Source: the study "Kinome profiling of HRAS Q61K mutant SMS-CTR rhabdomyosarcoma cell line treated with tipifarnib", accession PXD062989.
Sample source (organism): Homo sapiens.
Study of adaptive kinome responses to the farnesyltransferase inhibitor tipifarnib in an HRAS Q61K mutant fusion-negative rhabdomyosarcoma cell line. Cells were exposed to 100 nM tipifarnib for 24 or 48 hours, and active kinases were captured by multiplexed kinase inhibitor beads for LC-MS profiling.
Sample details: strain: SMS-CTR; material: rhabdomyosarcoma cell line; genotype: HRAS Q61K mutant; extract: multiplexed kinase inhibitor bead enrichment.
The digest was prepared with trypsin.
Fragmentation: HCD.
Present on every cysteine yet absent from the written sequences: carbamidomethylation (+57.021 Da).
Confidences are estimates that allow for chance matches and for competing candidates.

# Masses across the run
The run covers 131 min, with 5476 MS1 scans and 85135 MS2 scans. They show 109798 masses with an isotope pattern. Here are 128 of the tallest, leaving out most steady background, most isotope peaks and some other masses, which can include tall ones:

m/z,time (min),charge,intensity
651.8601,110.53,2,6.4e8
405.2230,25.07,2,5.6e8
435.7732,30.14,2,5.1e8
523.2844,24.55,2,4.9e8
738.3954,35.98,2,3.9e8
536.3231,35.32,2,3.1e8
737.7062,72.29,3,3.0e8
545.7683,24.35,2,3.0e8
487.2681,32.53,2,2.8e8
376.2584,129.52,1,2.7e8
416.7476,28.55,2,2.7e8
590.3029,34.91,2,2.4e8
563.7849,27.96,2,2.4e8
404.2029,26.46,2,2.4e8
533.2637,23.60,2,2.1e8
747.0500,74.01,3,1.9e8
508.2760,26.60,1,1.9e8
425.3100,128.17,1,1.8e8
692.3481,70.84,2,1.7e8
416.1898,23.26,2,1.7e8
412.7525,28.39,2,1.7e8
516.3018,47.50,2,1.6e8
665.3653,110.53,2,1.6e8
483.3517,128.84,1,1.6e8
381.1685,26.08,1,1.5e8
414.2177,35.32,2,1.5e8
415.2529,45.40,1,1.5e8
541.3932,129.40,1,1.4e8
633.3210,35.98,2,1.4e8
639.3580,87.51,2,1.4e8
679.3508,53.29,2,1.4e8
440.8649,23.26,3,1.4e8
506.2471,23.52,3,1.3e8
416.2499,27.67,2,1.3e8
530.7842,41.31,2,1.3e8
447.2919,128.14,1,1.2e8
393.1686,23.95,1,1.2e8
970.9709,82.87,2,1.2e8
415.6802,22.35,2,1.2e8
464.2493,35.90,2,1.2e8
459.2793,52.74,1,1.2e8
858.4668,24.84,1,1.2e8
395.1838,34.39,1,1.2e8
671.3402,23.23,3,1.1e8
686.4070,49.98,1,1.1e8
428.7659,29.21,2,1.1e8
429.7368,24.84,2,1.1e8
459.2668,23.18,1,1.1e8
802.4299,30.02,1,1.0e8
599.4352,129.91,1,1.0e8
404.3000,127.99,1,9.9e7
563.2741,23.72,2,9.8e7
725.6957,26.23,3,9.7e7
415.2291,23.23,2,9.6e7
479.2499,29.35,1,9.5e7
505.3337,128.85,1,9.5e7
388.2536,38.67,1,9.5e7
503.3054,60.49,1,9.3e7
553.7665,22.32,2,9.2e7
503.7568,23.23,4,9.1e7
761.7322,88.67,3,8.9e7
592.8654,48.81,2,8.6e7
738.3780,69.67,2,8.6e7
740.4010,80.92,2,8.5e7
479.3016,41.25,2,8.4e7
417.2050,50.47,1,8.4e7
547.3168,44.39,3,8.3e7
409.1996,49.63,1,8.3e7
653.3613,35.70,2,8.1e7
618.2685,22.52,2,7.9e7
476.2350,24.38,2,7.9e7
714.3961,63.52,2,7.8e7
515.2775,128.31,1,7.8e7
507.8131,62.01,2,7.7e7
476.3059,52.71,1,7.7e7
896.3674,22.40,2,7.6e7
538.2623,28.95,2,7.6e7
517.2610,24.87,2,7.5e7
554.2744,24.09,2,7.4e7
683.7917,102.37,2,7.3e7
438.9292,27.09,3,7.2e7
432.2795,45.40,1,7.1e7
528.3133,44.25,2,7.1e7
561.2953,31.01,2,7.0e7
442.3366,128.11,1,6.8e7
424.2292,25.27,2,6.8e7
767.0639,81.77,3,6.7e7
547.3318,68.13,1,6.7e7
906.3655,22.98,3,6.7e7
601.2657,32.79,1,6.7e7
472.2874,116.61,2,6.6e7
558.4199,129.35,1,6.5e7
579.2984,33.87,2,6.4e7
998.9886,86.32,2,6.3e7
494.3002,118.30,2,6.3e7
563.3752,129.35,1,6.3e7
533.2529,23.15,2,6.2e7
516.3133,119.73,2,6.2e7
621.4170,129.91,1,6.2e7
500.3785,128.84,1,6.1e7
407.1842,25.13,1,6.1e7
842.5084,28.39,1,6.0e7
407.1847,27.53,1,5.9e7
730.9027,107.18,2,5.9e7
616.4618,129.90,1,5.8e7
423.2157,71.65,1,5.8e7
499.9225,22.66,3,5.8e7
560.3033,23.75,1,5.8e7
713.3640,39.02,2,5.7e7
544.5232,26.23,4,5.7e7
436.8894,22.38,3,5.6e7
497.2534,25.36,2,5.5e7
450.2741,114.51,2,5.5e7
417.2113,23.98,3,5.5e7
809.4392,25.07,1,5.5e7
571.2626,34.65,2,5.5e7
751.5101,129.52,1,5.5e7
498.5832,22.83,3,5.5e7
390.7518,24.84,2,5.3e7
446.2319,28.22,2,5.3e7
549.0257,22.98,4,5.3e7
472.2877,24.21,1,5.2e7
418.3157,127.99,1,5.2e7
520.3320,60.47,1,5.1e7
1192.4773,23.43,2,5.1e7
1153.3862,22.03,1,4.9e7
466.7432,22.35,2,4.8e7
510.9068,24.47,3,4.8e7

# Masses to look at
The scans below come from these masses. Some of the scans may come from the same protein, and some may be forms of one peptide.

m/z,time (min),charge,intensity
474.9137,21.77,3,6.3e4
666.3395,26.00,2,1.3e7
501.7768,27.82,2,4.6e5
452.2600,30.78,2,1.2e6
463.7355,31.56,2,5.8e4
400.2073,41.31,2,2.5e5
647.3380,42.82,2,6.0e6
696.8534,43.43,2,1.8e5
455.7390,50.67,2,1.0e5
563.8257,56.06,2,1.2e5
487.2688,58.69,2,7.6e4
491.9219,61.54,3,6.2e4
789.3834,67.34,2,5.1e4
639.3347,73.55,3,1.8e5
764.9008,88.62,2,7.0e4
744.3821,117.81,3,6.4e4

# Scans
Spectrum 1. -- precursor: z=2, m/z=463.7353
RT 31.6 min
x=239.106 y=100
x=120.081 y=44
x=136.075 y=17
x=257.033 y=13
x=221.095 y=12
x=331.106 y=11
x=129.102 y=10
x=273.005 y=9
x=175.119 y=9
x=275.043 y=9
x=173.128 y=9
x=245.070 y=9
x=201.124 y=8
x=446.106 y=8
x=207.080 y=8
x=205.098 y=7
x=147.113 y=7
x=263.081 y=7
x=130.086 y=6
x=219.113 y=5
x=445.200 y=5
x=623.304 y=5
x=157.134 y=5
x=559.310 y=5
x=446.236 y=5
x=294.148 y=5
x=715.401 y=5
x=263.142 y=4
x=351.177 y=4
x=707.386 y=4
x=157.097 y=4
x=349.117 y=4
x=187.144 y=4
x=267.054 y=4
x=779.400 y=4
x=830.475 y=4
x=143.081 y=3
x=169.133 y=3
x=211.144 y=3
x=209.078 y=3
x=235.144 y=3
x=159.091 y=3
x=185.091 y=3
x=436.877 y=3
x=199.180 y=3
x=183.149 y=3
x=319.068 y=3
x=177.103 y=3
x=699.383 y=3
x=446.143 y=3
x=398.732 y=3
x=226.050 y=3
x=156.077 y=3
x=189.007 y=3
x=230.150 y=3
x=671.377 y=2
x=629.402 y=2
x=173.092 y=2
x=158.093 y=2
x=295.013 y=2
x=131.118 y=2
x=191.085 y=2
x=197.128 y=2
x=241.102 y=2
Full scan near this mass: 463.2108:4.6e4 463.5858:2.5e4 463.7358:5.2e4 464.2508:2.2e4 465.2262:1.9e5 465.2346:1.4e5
Labelled peaks: {"120.08": "F immonium", "129.10": "y1-H2O", "130.09": "y1-NH3", "147.11": "y1", "177.10": "a2", "205.10": "b2", "230.15": "y2-CH4SO", "294.15": "y2", "559.31": "y5-CH4SO", "623.30": "y5", "715.40": "y7-CH4SO", "779.40": "y7"}
Proposed sequence: FGVSELM[+15.9949]K
Chance of being right: 0.80
Other possibilities: none found
From: Protein kinase C alpha type (PRKCA, P17252), if the peptide is right

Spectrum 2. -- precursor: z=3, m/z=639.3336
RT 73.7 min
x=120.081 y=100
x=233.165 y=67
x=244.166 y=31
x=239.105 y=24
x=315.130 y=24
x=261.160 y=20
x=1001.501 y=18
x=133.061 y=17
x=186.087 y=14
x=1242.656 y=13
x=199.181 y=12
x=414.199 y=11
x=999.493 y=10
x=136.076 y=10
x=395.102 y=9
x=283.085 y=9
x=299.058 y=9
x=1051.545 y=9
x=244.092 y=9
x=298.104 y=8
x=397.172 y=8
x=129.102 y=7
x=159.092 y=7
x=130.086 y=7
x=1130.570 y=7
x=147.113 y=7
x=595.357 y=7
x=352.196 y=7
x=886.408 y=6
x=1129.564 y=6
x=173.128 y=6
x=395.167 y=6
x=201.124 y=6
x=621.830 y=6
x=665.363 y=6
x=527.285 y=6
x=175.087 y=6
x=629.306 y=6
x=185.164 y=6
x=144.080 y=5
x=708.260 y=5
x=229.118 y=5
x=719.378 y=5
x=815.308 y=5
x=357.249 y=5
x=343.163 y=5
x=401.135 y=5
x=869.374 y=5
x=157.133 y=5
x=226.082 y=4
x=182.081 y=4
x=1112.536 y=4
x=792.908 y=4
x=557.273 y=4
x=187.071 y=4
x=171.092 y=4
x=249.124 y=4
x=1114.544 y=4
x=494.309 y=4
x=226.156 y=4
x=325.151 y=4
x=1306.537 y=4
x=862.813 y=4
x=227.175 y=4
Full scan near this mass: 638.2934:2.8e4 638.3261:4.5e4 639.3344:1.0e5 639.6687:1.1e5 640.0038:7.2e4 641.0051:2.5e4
Labelled peaks: {"120.08": "F immonium", "129.10": "y1-H2O", "130.09": "y1-NH3", "136.08": "Y immonium", "147.11": "y1", "186.09": "int(AN)", "201.12": "int(EV-CO)", "226.08": "int(NE-H2O)", "226.16": "y2-H2O", "229.12": "int(EV)", "233.17": "a2", "244.09": "int(NE)", "244.17": "y2", "261.16": "b2", "315.13": "int(ANE)", "325.15": "int(NEV-H2O)", "343.16": "int(NEV)", "352.20": "int(THL)", "357.25": "y3", "414.20": "int(ANEV)", "494.31": "y4", "557.27": "b5-H2O", "595.36": "y5", "621.83": "y10(2+)", "792.91": "y13(2+)", "1001.50": "y8", "1112.54": "y9-NH3", "1129.56": "y9", "1130.57": "y9 isotope", "1242.66": "y10"}
Proposed sequence: FLANEVLQENYTHLPK
Chance of being right: 0.99
Other possibilities: none found
From: Wee1-like protein kinase (WEE1, P30291)

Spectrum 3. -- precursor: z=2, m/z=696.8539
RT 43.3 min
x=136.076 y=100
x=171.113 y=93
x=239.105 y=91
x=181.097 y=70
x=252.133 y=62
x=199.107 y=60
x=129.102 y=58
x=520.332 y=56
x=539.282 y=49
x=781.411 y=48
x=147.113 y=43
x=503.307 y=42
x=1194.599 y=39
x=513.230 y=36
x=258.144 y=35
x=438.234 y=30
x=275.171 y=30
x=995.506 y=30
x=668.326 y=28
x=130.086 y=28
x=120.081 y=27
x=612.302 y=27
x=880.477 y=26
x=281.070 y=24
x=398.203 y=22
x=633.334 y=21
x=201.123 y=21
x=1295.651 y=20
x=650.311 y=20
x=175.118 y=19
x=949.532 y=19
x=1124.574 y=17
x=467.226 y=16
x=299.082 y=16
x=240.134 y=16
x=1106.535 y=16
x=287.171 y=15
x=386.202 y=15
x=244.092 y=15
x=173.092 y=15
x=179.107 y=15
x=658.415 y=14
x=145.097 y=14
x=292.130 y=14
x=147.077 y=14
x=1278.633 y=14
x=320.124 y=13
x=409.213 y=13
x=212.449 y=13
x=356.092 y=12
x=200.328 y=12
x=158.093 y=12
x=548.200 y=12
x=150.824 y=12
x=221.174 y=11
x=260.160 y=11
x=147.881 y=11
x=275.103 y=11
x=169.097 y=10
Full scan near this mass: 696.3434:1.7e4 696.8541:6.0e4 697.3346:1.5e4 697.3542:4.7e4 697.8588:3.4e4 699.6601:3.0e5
Labelled peaks: {"129.10": "y1-H2O", "130.09": "y1-NH3", "136.08": "Y immonium", "145.10": "int(TA-CO)", "147.11": "y1", "171.11": "a2", "173.09": "int(TA)", "181.10": "b2-H2O", "199.11": "b2", "244.09": "int(QD)", "252.13": "b3-H2O", "258.14": "y2-NH3", "275.17": "y2", "292.13": "int(YQ)", "398.20": "b4", "438.23": "y3", "513.23": "b5", "539.28": "y4", "612.30": "b6", "650.31": "y5-H2O", "668.33": "y5", "781.41": "y6", "880.48": "y7", "995.51": "y8", "1106.54": "y9-NH3", "1194.60": "y10", "1278.63": "y11-NH3", "1295.65": "y11"}
Proposed sequence: PTAQDVLETYQK
Chance of being right: 0.99
Other possibilities: none found
From: Protein O-mannose kinase (POMK, Q9H5K3)

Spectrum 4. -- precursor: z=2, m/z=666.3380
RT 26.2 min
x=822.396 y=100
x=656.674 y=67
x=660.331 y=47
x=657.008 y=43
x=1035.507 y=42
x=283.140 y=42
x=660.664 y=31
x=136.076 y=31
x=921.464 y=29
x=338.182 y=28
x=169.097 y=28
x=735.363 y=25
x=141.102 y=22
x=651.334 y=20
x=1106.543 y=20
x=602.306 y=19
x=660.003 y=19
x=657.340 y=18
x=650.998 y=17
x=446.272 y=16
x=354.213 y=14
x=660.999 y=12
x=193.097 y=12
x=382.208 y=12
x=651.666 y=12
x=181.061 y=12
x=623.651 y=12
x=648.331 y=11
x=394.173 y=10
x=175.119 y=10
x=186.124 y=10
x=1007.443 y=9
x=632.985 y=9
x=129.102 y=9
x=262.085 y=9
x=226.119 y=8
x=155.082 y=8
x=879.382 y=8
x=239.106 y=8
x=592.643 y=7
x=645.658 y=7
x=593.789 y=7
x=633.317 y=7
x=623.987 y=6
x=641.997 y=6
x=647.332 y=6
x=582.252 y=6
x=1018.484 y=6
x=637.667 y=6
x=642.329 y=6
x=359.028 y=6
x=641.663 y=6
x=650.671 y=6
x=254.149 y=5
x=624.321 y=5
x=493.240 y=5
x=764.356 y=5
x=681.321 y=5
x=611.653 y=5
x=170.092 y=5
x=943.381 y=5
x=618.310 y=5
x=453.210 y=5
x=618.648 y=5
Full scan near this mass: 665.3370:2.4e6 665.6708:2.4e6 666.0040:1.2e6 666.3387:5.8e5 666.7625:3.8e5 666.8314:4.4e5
Labelled peaks: {"175.12": "y1", "226.12": "b3", "283.14": "int(PAN)", "382.21": "int(PANV)", "394.17": "b5-NH3", "446.27": "y4", "493.24": "b6-NH3", "593.79": "y12-NH3(2+)", "602.31": "y12(2+)", "648.33": "y6", "735.36": "y7", "822.40": "y8", "921.46": "y9", "1018.48": "y10-NH3", "1035.51": "y10", "1106.54": "y11"}
Proposed sequence: GAPANVSSSDLTGR
Chance of being right: 0.90
Other possibilities: none found
From: Casein kinase I isoform epsilon (CSNK1E, P49674)
Likely interfering peptide: NM[+15.9949]QDM[+15.9949]VEDYR (2+), giving b2 262.09, y2 338.18, y3 453.21, y4 582.25, y5 681.32, y7 943.38

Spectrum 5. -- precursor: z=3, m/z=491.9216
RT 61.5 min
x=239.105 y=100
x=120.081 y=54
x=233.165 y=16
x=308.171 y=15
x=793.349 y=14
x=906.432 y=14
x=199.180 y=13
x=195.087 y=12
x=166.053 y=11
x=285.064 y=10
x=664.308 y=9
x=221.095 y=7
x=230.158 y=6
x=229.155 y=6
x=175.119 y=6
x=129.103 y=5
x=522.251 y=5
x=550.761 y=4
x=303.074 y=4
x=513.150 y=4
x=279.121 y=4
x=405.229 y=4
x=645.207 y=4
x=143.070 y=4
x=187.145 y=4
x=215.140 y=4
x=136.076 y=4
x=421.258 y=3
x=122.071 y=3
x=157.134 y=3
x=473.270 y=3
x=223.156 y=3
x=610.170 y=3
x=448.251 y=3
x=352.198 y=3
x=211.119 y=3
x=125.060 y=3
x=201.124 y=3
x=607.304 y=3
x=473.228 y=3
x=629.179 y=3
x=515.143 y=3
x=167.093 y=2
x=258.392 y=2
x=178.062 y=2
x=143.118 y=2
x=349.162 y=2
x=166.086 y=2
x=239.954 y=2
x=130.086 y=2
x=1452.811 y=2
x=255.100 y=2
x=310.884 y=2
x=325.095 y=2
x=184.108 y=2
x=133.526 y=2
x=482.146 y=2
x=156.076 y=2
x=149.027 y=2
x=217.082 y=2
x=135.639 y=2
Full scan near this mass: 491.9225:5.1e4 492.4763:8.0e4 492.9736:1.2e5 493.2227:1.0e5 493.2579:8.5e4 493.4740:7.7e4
Labelled peaks: {"120.08": "F immonium", "175.12": "y1", "233.17": "a2", "308.17": "int(LGH)", "405.23": "y3", "421.26": "int(LLGH)", "522.25": "y9(2+)", "550.76": "y10(2+)", "607.30": "y11(2+)", "664.31": "y6", "793.35": "y7", "906.43": "y8"}
Proposed sequence: FLLGHIEGSDMVR
Chance of being right: 0.99
Other possibilities: none found
From: Protein O-mannose kinase (POMK, Q9H5K3)

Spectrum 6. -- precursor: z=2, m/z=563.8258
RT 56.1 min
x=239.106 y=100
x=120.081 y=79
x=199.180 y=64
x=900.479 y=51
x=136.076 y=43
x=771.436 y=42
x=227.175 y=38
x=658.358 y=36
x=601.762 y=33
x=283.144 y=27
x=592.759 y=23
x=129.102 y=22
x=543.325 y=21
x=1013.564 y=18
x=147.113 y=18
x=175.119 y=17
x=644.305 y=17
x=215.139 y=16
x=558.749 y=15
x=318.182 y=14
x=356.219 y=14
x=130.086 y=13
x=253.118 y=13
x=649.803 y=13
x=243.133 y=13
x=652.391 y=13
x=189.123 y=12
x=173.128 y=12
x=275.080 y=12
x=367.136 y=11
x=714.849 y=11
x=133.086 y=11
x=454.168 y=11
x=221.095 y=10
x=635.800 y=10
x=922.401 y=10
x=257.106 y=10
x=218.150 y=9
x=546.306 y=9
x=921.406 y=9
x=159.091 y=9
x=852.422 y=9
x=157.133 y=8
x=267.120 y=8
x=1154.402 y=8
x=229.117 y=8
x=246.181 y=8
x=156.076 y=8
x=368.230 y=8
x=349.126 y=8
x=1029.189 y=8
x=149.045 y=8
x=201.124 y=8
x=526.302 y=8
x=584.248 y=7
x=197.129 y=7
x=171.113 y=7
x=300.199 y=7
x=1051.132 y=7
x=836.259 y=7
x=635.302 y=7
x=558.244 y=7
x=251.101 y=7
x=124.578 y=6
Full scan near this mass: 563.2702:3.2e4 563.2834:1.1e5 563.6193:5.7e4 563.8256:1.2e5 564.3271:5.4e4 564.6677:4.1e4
Labelled peaks: none made
Proposed sequence: not identified

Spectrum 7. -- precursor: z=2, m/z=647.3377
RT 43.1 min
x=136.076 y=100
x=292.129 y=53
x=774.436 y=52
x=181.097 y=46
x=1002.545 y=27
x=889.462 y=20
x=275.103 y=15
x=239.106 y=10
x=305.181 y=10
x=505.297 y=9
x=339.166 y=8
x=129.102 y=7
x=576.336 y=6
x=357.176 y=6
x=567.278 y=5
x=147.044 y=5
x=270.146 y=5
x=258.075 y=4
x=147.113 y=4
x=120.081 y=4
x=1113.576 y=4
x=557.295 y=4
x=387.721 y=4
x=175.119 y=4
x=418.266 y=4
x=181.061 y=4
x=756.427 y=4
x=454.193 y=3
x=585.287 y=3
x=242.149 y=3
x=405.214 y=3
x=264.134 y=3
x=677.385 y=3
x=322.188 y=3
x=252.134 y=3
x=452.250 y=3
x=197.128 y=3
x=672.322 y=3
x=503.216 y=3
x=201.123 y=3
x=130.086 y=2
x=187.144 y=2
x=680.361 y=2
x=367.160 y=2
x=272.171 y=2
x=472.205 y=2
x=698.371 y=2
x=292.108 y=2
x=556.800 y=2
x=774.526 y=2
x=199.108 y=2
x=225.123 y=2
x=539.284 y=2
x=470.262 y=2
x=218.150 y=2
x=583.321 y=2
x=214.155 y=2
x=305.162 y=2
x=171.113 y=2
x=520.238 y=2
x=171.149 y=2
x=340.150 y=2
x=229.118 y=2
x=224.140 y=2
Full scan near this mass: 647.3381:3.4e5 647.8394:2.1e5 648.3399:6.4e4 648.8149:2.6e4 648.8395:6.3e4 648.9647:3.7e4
Labelled peaks: {"129.10": "y1-H2O", "130.09": "y1-NH3", "136.08": "Y immonium", "147.11": "y1", "171.11": "int(PT-CO)", "181.10": "int(PT-H2O)", "199.11": "int(PT)", "201.12": "y2-NH3", "214.16": "int(QL-CO)", "218.15": "y2", "229.12": "int(LD)", "242.15": "int(QL)", "252.13": "int(PTA-H2O)", "264.13": "a2", "270.15": "int(PTA)", "275.10": "b2-NH3", "292.13": "b2", "305.18": "y3", "357.18": "int(QLD)", "387.72": "y8(2+)", "405.21": "b3", "418.27": "y4", "470.26": "int(PTASI)", "503.22": "b4-NH3", "505.30": "y5", "520.24": "b4", "556.80": "y11-H2O(2+)", "557.30": "y11-NH3(2+)", "576.34": "y6", "677.39": "y7", "756.43": "y8-H2O", "774.44": "y8", "889.46": "y9", "1002.55": "y10", "1113.58": "y11-NH3"}
Proposed sequence: YQLDPTASISAK
Chance of being right: 0.99
Other possibilities: none found
From: Non-selective voltage-gated ion channel VDAC2 (VDAC2, P45880)

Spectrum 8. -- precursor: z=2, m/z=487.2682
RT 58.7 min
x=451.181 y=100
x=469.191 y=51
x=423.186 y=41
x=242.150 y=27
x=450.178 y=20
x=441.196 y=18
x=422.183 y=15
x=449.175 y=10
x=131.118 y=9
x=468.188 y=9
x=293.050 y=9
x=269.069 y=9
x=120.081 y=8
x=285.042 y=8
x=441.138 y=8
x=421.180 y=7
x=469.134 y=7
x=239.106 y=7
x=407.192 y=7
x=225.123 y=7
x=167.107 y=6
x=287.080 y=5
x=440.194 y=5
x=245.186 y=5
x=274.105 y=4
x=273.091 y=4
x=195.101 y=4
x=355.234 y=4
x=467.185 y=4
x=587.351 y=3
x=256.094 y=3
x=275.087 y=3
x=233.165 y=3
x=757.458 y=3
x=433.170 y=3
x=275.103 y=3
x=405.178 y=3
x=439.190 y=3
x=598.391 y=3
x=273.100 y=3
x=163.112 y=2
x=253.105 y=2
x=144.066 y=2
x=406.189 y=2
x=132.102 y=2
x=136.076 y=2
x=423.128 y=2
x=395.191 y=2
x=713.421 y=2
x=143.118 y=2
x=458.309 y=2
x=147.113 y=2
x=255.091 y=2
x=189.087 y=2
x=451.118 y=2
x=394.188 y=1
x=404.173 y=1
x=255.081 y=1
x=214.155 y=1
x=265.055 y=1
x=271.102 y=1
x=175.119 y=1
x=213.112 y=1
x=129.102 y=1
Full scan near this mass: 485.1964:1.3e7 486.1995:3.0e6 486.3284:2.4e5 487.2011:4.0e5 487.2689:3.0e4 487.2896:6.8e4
Labelled peaks: {"175.12": "y1", "189.09": "a2", "256.09": "b3-H2O", "274.11": "b3", "458.31": "y4", "587.35": "y5", "757.46": "y7"}
Proposed sequence: DTGLELLGR
Chance of being right: 0.60
Other possibilities: none found
From: Prolyl 3-hydroxylase 3 (P3H3, Q8IVL6), if the peptide is right

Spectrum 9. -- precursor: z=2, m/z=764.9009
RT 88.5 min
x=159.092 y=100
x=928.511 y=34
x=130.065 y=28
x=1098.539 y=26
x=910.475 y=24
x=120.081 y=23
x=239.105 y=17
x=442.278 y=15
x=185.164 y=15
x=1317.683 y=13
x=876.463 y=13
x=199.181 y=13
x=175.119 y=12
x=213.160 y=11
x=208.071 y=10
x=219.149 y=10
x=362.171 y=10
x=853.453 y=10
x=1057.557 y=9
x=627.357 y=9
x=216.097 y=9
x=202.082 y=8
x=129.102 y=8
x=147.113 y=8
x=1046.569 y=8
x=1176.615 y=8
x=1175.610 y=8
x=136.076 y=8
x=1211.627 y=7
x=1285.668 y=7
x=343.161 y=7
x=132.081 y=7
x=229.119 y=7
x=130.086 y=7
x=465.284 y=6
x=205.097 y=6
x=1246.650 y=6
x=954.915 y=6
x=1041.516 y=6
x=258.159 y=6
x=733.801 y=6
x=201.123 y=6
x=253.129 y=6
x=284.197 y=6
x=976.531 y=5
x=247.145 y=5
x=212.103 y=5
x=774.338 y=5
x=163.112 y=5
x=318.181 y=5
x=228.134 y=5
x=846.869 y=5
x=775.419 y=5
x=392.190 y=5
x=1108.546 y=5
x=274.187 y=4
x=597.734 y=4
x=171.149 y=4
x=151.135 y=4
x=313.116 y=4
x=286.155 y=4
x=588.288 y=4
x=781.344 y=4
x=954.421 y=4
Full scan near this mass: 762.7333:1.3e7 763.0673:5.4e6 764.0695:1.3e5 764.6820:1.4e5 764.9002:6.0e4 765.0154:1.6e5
Labelled peaks: {"120.08": "F immonium", "175.12": "y1", "205.10": "b2", "284.20": "int(GLL)", "318.18": "b3", "442.28": "y4", "627.36": "y6", "853.45": "y8", "910.48": "y9", "1041.52": "y10", "1098.54": "y11", "1211.63": "y12"}
Proposed sequence: FGLLGMGPEGQPLGR
Chance of being right: 0.99
Other possibilities: none found
From: Major vault protein (MVP, Q14764)

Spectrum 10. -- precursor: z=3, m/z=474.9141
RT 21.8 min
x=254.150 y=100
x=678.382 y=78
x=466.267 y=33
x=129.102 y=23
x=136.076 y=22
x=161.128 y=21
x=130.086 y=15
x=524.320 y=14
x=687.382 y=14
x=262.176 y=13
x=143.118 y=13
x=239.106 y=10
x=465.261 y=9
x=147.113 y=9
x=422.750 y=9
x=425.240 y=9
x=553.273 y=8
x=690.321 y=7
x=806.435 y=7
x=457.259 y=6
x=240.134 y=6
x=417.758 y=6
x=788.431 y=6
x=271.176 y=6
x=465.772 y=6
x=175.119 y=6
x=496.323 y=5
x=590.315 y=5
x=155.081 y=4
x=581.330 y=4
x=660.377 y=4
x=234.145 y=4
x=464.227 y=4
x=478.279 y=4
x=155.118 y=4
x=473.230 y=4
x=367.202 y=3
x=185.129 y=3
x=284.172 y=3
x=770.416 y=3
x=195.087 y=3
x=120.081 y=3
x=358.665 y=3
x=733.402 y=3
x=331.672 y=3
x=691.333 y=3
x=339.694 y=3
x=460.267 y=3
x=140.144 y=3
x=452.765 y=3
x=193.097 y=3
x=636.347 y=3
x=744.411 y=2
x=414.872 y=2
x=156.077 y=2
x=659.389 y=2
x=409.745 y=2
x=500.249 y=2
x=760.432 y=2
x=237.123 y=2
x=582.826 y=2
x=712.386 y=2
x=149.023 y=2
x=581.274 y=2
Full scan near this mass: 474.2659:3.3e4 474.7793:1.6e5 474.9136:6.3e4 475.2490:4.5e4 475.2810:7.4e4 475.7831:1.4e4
Labelled peaks: {"129.10": "y1-H2O", "130.09": "y1-NH3", "147.11": "y1", "284.17": "y2", "367.20": "y7(2+)", "460.27": "y4-H2O", "464.23": "b9-H2O(2+)", "473.23": "b9(2+)", "478.28": "y4", "553.27": "b5", "636.35": "y6", "733.40": "y7"}
Proposed sequence: SPRPDHPGTPPHK
Chance of being right: 0.90
Other possibilities: none found
From: Wee1-like protein kinase (WEE1, P30291)

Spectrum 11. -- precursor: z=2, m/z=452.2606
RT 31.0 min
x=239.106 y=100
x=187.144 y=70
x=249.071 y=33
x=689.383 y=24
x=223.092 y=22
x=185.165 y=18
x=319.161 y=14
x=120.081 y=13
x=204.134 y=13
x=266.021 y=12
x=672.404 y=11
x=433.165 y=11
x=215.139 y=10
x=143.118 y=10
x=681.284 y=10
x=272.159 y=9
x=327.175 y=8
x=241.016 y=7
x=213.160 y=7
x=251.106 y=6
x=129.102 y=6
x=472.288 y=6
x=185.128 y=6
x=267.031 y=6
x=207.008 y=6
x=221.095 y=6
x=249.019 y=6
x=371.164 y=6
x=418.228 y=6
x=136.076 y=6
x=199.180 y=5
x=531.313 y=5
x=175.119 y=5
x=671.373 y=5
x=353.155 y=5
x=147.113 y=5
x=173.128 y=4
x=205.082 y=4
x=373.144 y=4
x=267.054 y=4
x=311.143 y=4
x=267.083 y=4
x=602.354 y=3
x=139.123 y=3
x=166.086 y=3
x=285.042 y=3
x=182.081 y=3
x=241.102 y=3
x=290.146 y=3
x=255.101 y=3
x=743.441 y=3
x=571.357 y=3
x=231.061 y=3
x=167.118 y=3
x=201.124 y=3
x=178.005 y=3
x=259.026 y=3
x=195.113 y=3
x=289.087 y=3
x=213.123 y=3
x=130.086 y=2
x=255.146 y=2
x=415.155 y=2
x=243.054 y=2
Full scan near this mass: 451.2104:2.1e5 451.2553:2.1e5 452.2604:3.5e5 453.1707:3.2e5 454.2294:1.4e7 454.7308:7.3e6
Labelled peaks: {"129.10": "y1-H2O", "130.09": "y1-NH3", "147.11": "y1", "187.14": "a2", "204.13": "y2", "215.14": "b2", "272.16": "int(LSA)", "319.16": "y3", "418.23": "y4", "531.31": "y5", "602.35": "y6", "671.37": "y7-H2O", "689.38": "y7"}
Proposed sequence: TLSALVDGK
Chance of being right: 0.99
Other possibilities: none found
From: Non-selective voltage-gated ion channel VDAC2 (VDAC2, P45880)

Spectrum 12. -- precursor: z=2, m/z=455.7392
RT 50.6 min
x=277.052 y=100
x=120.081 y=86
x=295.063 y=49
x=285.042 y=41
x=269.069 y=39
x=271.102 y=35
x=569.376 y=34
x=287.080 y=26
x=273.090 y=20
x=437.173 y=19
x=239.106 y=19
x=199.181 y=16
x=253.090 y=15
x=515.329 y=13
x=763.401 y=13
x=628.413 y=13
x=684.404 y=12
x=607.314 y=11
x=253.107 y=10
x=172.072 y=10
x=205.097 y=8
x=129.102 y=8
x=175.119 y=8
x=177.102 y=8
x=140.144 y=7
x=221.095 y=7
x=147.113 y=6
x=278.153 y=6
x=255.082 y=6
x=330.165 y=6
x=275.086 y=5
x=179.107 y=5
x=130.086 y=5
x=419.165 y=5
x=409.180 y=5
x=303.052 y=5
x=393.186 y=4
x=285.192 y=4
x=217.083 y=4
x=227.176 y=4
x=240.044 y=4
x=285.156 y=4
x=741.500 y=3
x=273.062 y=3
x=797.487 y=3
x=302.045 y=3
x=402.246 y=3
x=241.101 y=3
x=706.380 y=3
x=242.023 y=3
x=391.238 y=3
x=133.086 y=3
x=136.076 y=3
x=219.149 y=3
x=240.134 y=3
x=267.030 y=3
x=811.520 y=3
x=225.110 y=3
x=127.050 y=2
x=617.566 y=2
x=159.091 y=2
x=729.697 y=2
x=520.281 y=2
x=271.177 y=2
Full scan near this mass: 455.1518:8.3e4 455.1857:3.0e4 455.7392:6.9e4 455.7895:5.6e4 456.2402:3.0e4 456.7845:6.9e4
Labelled peaks: {"120.08": "F immonium", "129.10": "y1-H2O", "130.09": "y1-NH3", "147.11": "y1", "177.10": "a2", "205.10": "b2", "278.15": "y2", "391.24": "y3", "520.28": "y4", "607.31": "y5", "706.38": "y6", "763.40": "y7"}
Proposed sequence: FGVSELMK
Chance of being right: 0.98
Other possibilities: none found
From: Protein kinase C alpha type (PRKCA, P17252)

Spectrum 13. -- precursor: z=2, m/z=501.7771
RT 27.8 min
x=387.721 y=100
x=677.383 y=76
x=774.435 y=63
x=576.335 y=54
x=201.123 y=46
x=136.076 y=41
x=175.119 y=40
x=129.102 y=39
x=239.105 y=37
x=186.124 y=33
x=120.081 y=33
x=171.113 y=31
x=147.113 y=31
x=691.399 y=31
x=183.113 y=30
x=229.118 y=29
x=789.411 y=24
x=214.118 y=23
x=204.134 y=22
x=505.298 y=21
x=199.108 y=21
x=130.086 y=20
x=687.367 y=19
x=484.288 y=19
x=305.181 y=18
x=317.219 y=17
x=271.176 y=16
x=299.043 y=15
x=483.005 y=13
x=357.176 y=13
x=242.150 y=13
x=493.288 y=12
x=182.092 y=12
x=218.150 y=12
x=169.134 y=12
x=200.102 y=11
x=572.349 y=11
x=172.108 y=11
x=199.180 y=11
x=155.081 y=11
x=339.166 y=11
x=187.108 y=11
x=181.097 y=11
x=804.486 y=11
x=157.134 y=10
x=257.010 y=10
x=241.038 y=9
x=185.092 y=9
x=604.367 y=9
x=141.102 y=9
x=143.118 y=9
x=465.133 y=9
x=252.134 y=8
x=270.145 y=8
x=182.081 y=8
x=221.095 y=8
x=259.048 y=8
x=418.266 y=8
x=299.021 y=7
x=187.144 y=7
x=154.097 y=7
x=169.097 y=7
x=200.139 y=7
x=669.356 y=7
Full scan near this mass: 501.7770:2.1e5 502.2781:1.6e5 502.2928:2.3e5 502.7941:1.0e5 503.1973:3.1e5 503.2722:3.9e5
Relative to scan 7, this peptide measures about 291.12 Da lighter. The peaks in common include that scan's y2, y3, y4, y5, y6, y7, y8 and y8(2+). Shifted by that mass: scan 7's b4 to 229.12 (b2 here).
Labelled peaks: {"129.10": "y1-H2O", "130.09": "y1-NH3", "147.11": "y1", "200.14": "y2-H2O", "201.12": "a2", "218.15": "y2", "229.12": "b2", "252.13": "int(PTA-H2O)", "270.15": "int(PTA)", "305.18": "y3", "357.18": "int(PTAS)", "387.72": "y8(2+)", "418.27": "y4", "505.30": "y5", "576.34": "y6", "677.38": "y7", "774.44": "y8"}
Proposed sequence: LDPTASISAK
Chance of being right: 0.99
Other possibilities: none found
From: Non-selective voltage-gated ion channel VDAC2 (VDAC2, P45880)

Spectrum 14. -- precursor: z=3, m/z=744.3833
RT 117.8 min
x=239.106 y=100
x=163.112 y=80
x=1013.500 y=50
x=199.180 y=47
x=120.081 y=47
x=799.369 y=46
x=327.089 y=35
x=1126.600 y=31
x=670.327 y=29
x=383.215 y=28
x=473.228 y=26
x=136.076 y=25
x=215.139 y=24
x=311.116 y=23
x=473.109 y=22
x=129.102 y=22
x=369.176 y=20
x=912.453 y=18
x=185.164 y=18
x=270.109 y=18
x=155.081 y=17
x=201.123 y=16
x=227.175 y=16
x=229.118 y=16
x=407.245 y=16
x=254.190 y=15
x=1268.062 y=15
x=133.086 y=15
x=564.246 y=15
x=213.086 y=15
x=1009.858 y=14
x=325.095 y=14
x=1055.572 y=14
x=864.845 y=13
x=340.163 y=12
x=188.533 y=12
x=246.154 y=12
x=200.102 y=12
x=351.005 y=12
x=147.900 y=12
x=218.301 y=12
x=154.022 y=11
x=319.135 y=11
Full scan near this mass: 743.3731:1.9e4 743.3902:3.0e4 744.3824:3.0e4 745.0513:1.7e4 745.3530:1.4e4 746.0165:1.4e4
Labelled peaks: {"120.08": "F immonium", "199.18": "a2", "227.18": "b2", "246.15": "y2", "270.11": "int(GPD)", "383.22": "y3", "670.33": "y6", "799.37": "y7", "912.45": "y8", "1013.50": "y9"}
Proposed sequence: LLGPDFFTDVITIETADHAR
Chance of being right: 0.90
Other possibilities: none found
From: Major vault protein (MVP, Q14764)

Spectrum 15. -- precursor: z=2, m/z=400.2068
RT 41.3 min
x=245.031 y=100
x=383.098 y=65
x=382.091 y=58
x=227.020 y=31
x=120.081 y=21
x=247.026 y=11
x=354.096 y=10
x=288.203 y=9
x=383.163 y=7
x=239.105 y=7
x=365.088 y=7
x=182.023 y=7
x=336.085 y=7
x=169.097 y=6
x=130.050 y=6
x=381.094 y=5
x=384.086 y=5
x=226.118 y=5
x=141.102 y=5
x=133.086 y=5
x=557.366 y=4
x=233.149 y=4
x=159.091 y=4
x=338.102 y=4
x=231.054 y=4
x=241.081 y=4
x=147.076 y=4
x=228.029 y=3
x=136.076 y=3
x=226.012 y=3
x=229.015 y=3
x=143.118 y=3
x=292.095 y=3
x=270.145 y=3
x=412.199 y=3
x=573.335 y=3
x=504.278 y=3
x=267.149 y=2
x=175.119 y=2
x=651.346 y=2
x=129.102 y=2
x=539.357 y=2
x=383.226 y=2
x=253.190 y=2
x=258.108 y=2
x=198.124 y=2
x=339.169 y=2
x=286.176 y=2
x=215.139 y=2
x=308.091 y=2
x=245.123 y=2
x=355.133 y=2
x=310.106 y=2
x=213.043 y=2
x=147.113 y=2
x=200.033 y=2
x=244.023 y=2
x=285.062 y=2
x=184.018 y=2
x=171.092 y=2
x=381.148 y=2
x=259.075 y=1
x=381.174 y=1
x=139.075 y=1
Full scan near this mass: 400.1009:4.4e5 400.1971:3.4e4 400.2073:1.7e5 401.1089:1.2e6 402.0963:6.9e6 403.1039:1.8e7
Labelled peaks: none made
Proposed sequence: unidentified

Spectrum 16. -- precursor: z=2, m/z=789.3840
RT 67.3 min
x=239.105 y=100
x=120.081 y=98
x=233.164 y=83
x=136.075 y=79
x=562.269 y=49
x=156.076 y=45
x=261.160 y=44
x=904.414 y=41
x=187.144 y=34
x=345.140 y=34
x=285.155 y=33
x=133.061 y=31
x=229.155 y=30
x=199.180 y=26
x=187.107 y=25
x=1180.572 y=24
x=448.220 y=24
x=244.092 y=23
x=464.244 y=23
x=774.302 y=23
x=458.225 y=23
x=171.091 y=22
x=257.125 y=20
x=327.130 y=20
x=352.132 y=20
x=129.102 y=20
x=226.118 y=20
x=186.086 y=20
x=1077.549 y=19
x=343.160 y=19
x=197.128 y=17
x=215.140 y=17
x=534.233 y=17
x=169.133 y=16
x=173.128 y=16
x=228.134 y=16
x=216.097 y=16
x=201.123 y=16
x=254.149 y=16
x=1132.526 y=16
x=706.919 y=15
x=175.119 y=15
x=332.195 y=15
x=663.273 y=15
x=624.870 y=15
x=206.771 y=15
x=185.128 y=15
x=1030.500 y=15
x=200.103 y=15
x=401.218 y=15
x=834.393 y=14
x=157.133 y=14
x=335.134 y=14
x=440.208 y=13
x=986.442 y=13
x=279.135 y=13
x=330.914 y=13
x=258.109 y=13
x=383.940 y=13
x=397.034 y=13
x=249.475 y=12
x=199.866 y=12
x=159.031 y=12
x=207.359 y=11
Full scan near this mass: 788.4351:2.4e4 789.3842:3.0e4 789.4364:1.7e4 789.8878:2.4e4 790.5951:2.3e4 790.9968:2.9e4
Compared with scan 2, the neutral mass is about 338.23 Da lighter. Recurring here: scan 2's b2. Shifted by that mass: that scan's y5 to 257.13 (y2 here), y8 to 663.27 (y5 here), y10 to 904.41 (y7 here).
Labelled peaks: {"120.08": "F immonium", "136.08": "Y immonium", "156.08": "y1", "233.16": "a2", "257.13": "y2", "261.16": "b2", "332.20": "b3", "343.16": "int(NEV)", "534.23": "y4", "663.27": "y5", "774.30": "y6-NH3", "904.41": "y7", "1132.53": "y9"}
Proposed sequence: FLANEVLQENYTH
Chance of being right: 0.99
Other possibilities: none found
From: Wee1-like protein kinase (WEE1, P30291)

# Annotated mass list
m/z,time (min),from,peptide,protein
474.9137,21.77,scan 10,SPRPDHPGTPPHK,WEE1
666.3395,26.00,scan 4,GAPANVSSSDLTGR,CSNK1E
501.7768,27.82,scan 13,LDPTASISAK,VDAC2
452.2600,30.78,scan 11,TLSALVDGK,VDAC2
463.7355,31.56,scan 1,FGVSELM[+15.9949]K (uncertain),"PRKCA, if the peptide is right"
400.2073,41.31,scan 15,unlabelled,-
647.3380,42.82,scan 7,YQLDPTASISAK,VDAC2
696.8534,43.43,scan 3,PTAQDVLETYQK,POMK
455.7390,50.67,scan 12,FGVSELMK,PRKCA
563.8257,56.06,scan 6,unlabelled,-
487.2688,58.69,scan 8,DTGLELLGR (uncertain),"P3H3, if the peptide is right"
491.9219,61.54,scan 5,FLLGHIEGSDMVR,POMK
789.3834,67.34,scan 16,FLANEVLQENYTH,WEE1
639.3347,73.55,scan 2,FLANEVLQENYTHLPK,WEE1
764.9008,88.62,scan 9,FGLLGMGPEGQPLGR,MVP
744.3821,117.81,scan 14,LLGPDFFTDVITIETADHAR,MVP

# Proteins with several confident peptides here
- Scans 2, 10 and 16: 3 peptides of Wee1-like protein kinase (WEE1, P30291). These scans cover residues 165-177 and 482-497 of its 646 residues.
- Scans 3 and 5: 2 peptides of Protein O-mannose kinase (POMK, Q9H5K3). These scans cover residues 291-303 and 322-333 of its 350 residues.
- Scans 7, 11 and 13: 3 peptides of Non-selective voltage-gated ion channel VDAC2 (VDAC2, P45880). These scans cover residues 236-247 and 269-277 of its 294 residues.
- Scans 9 and 14: 2 peptides of Major vault protein (MVP, Q14764). These scans cover residues 517-536 and 846-860 of its 893 residues.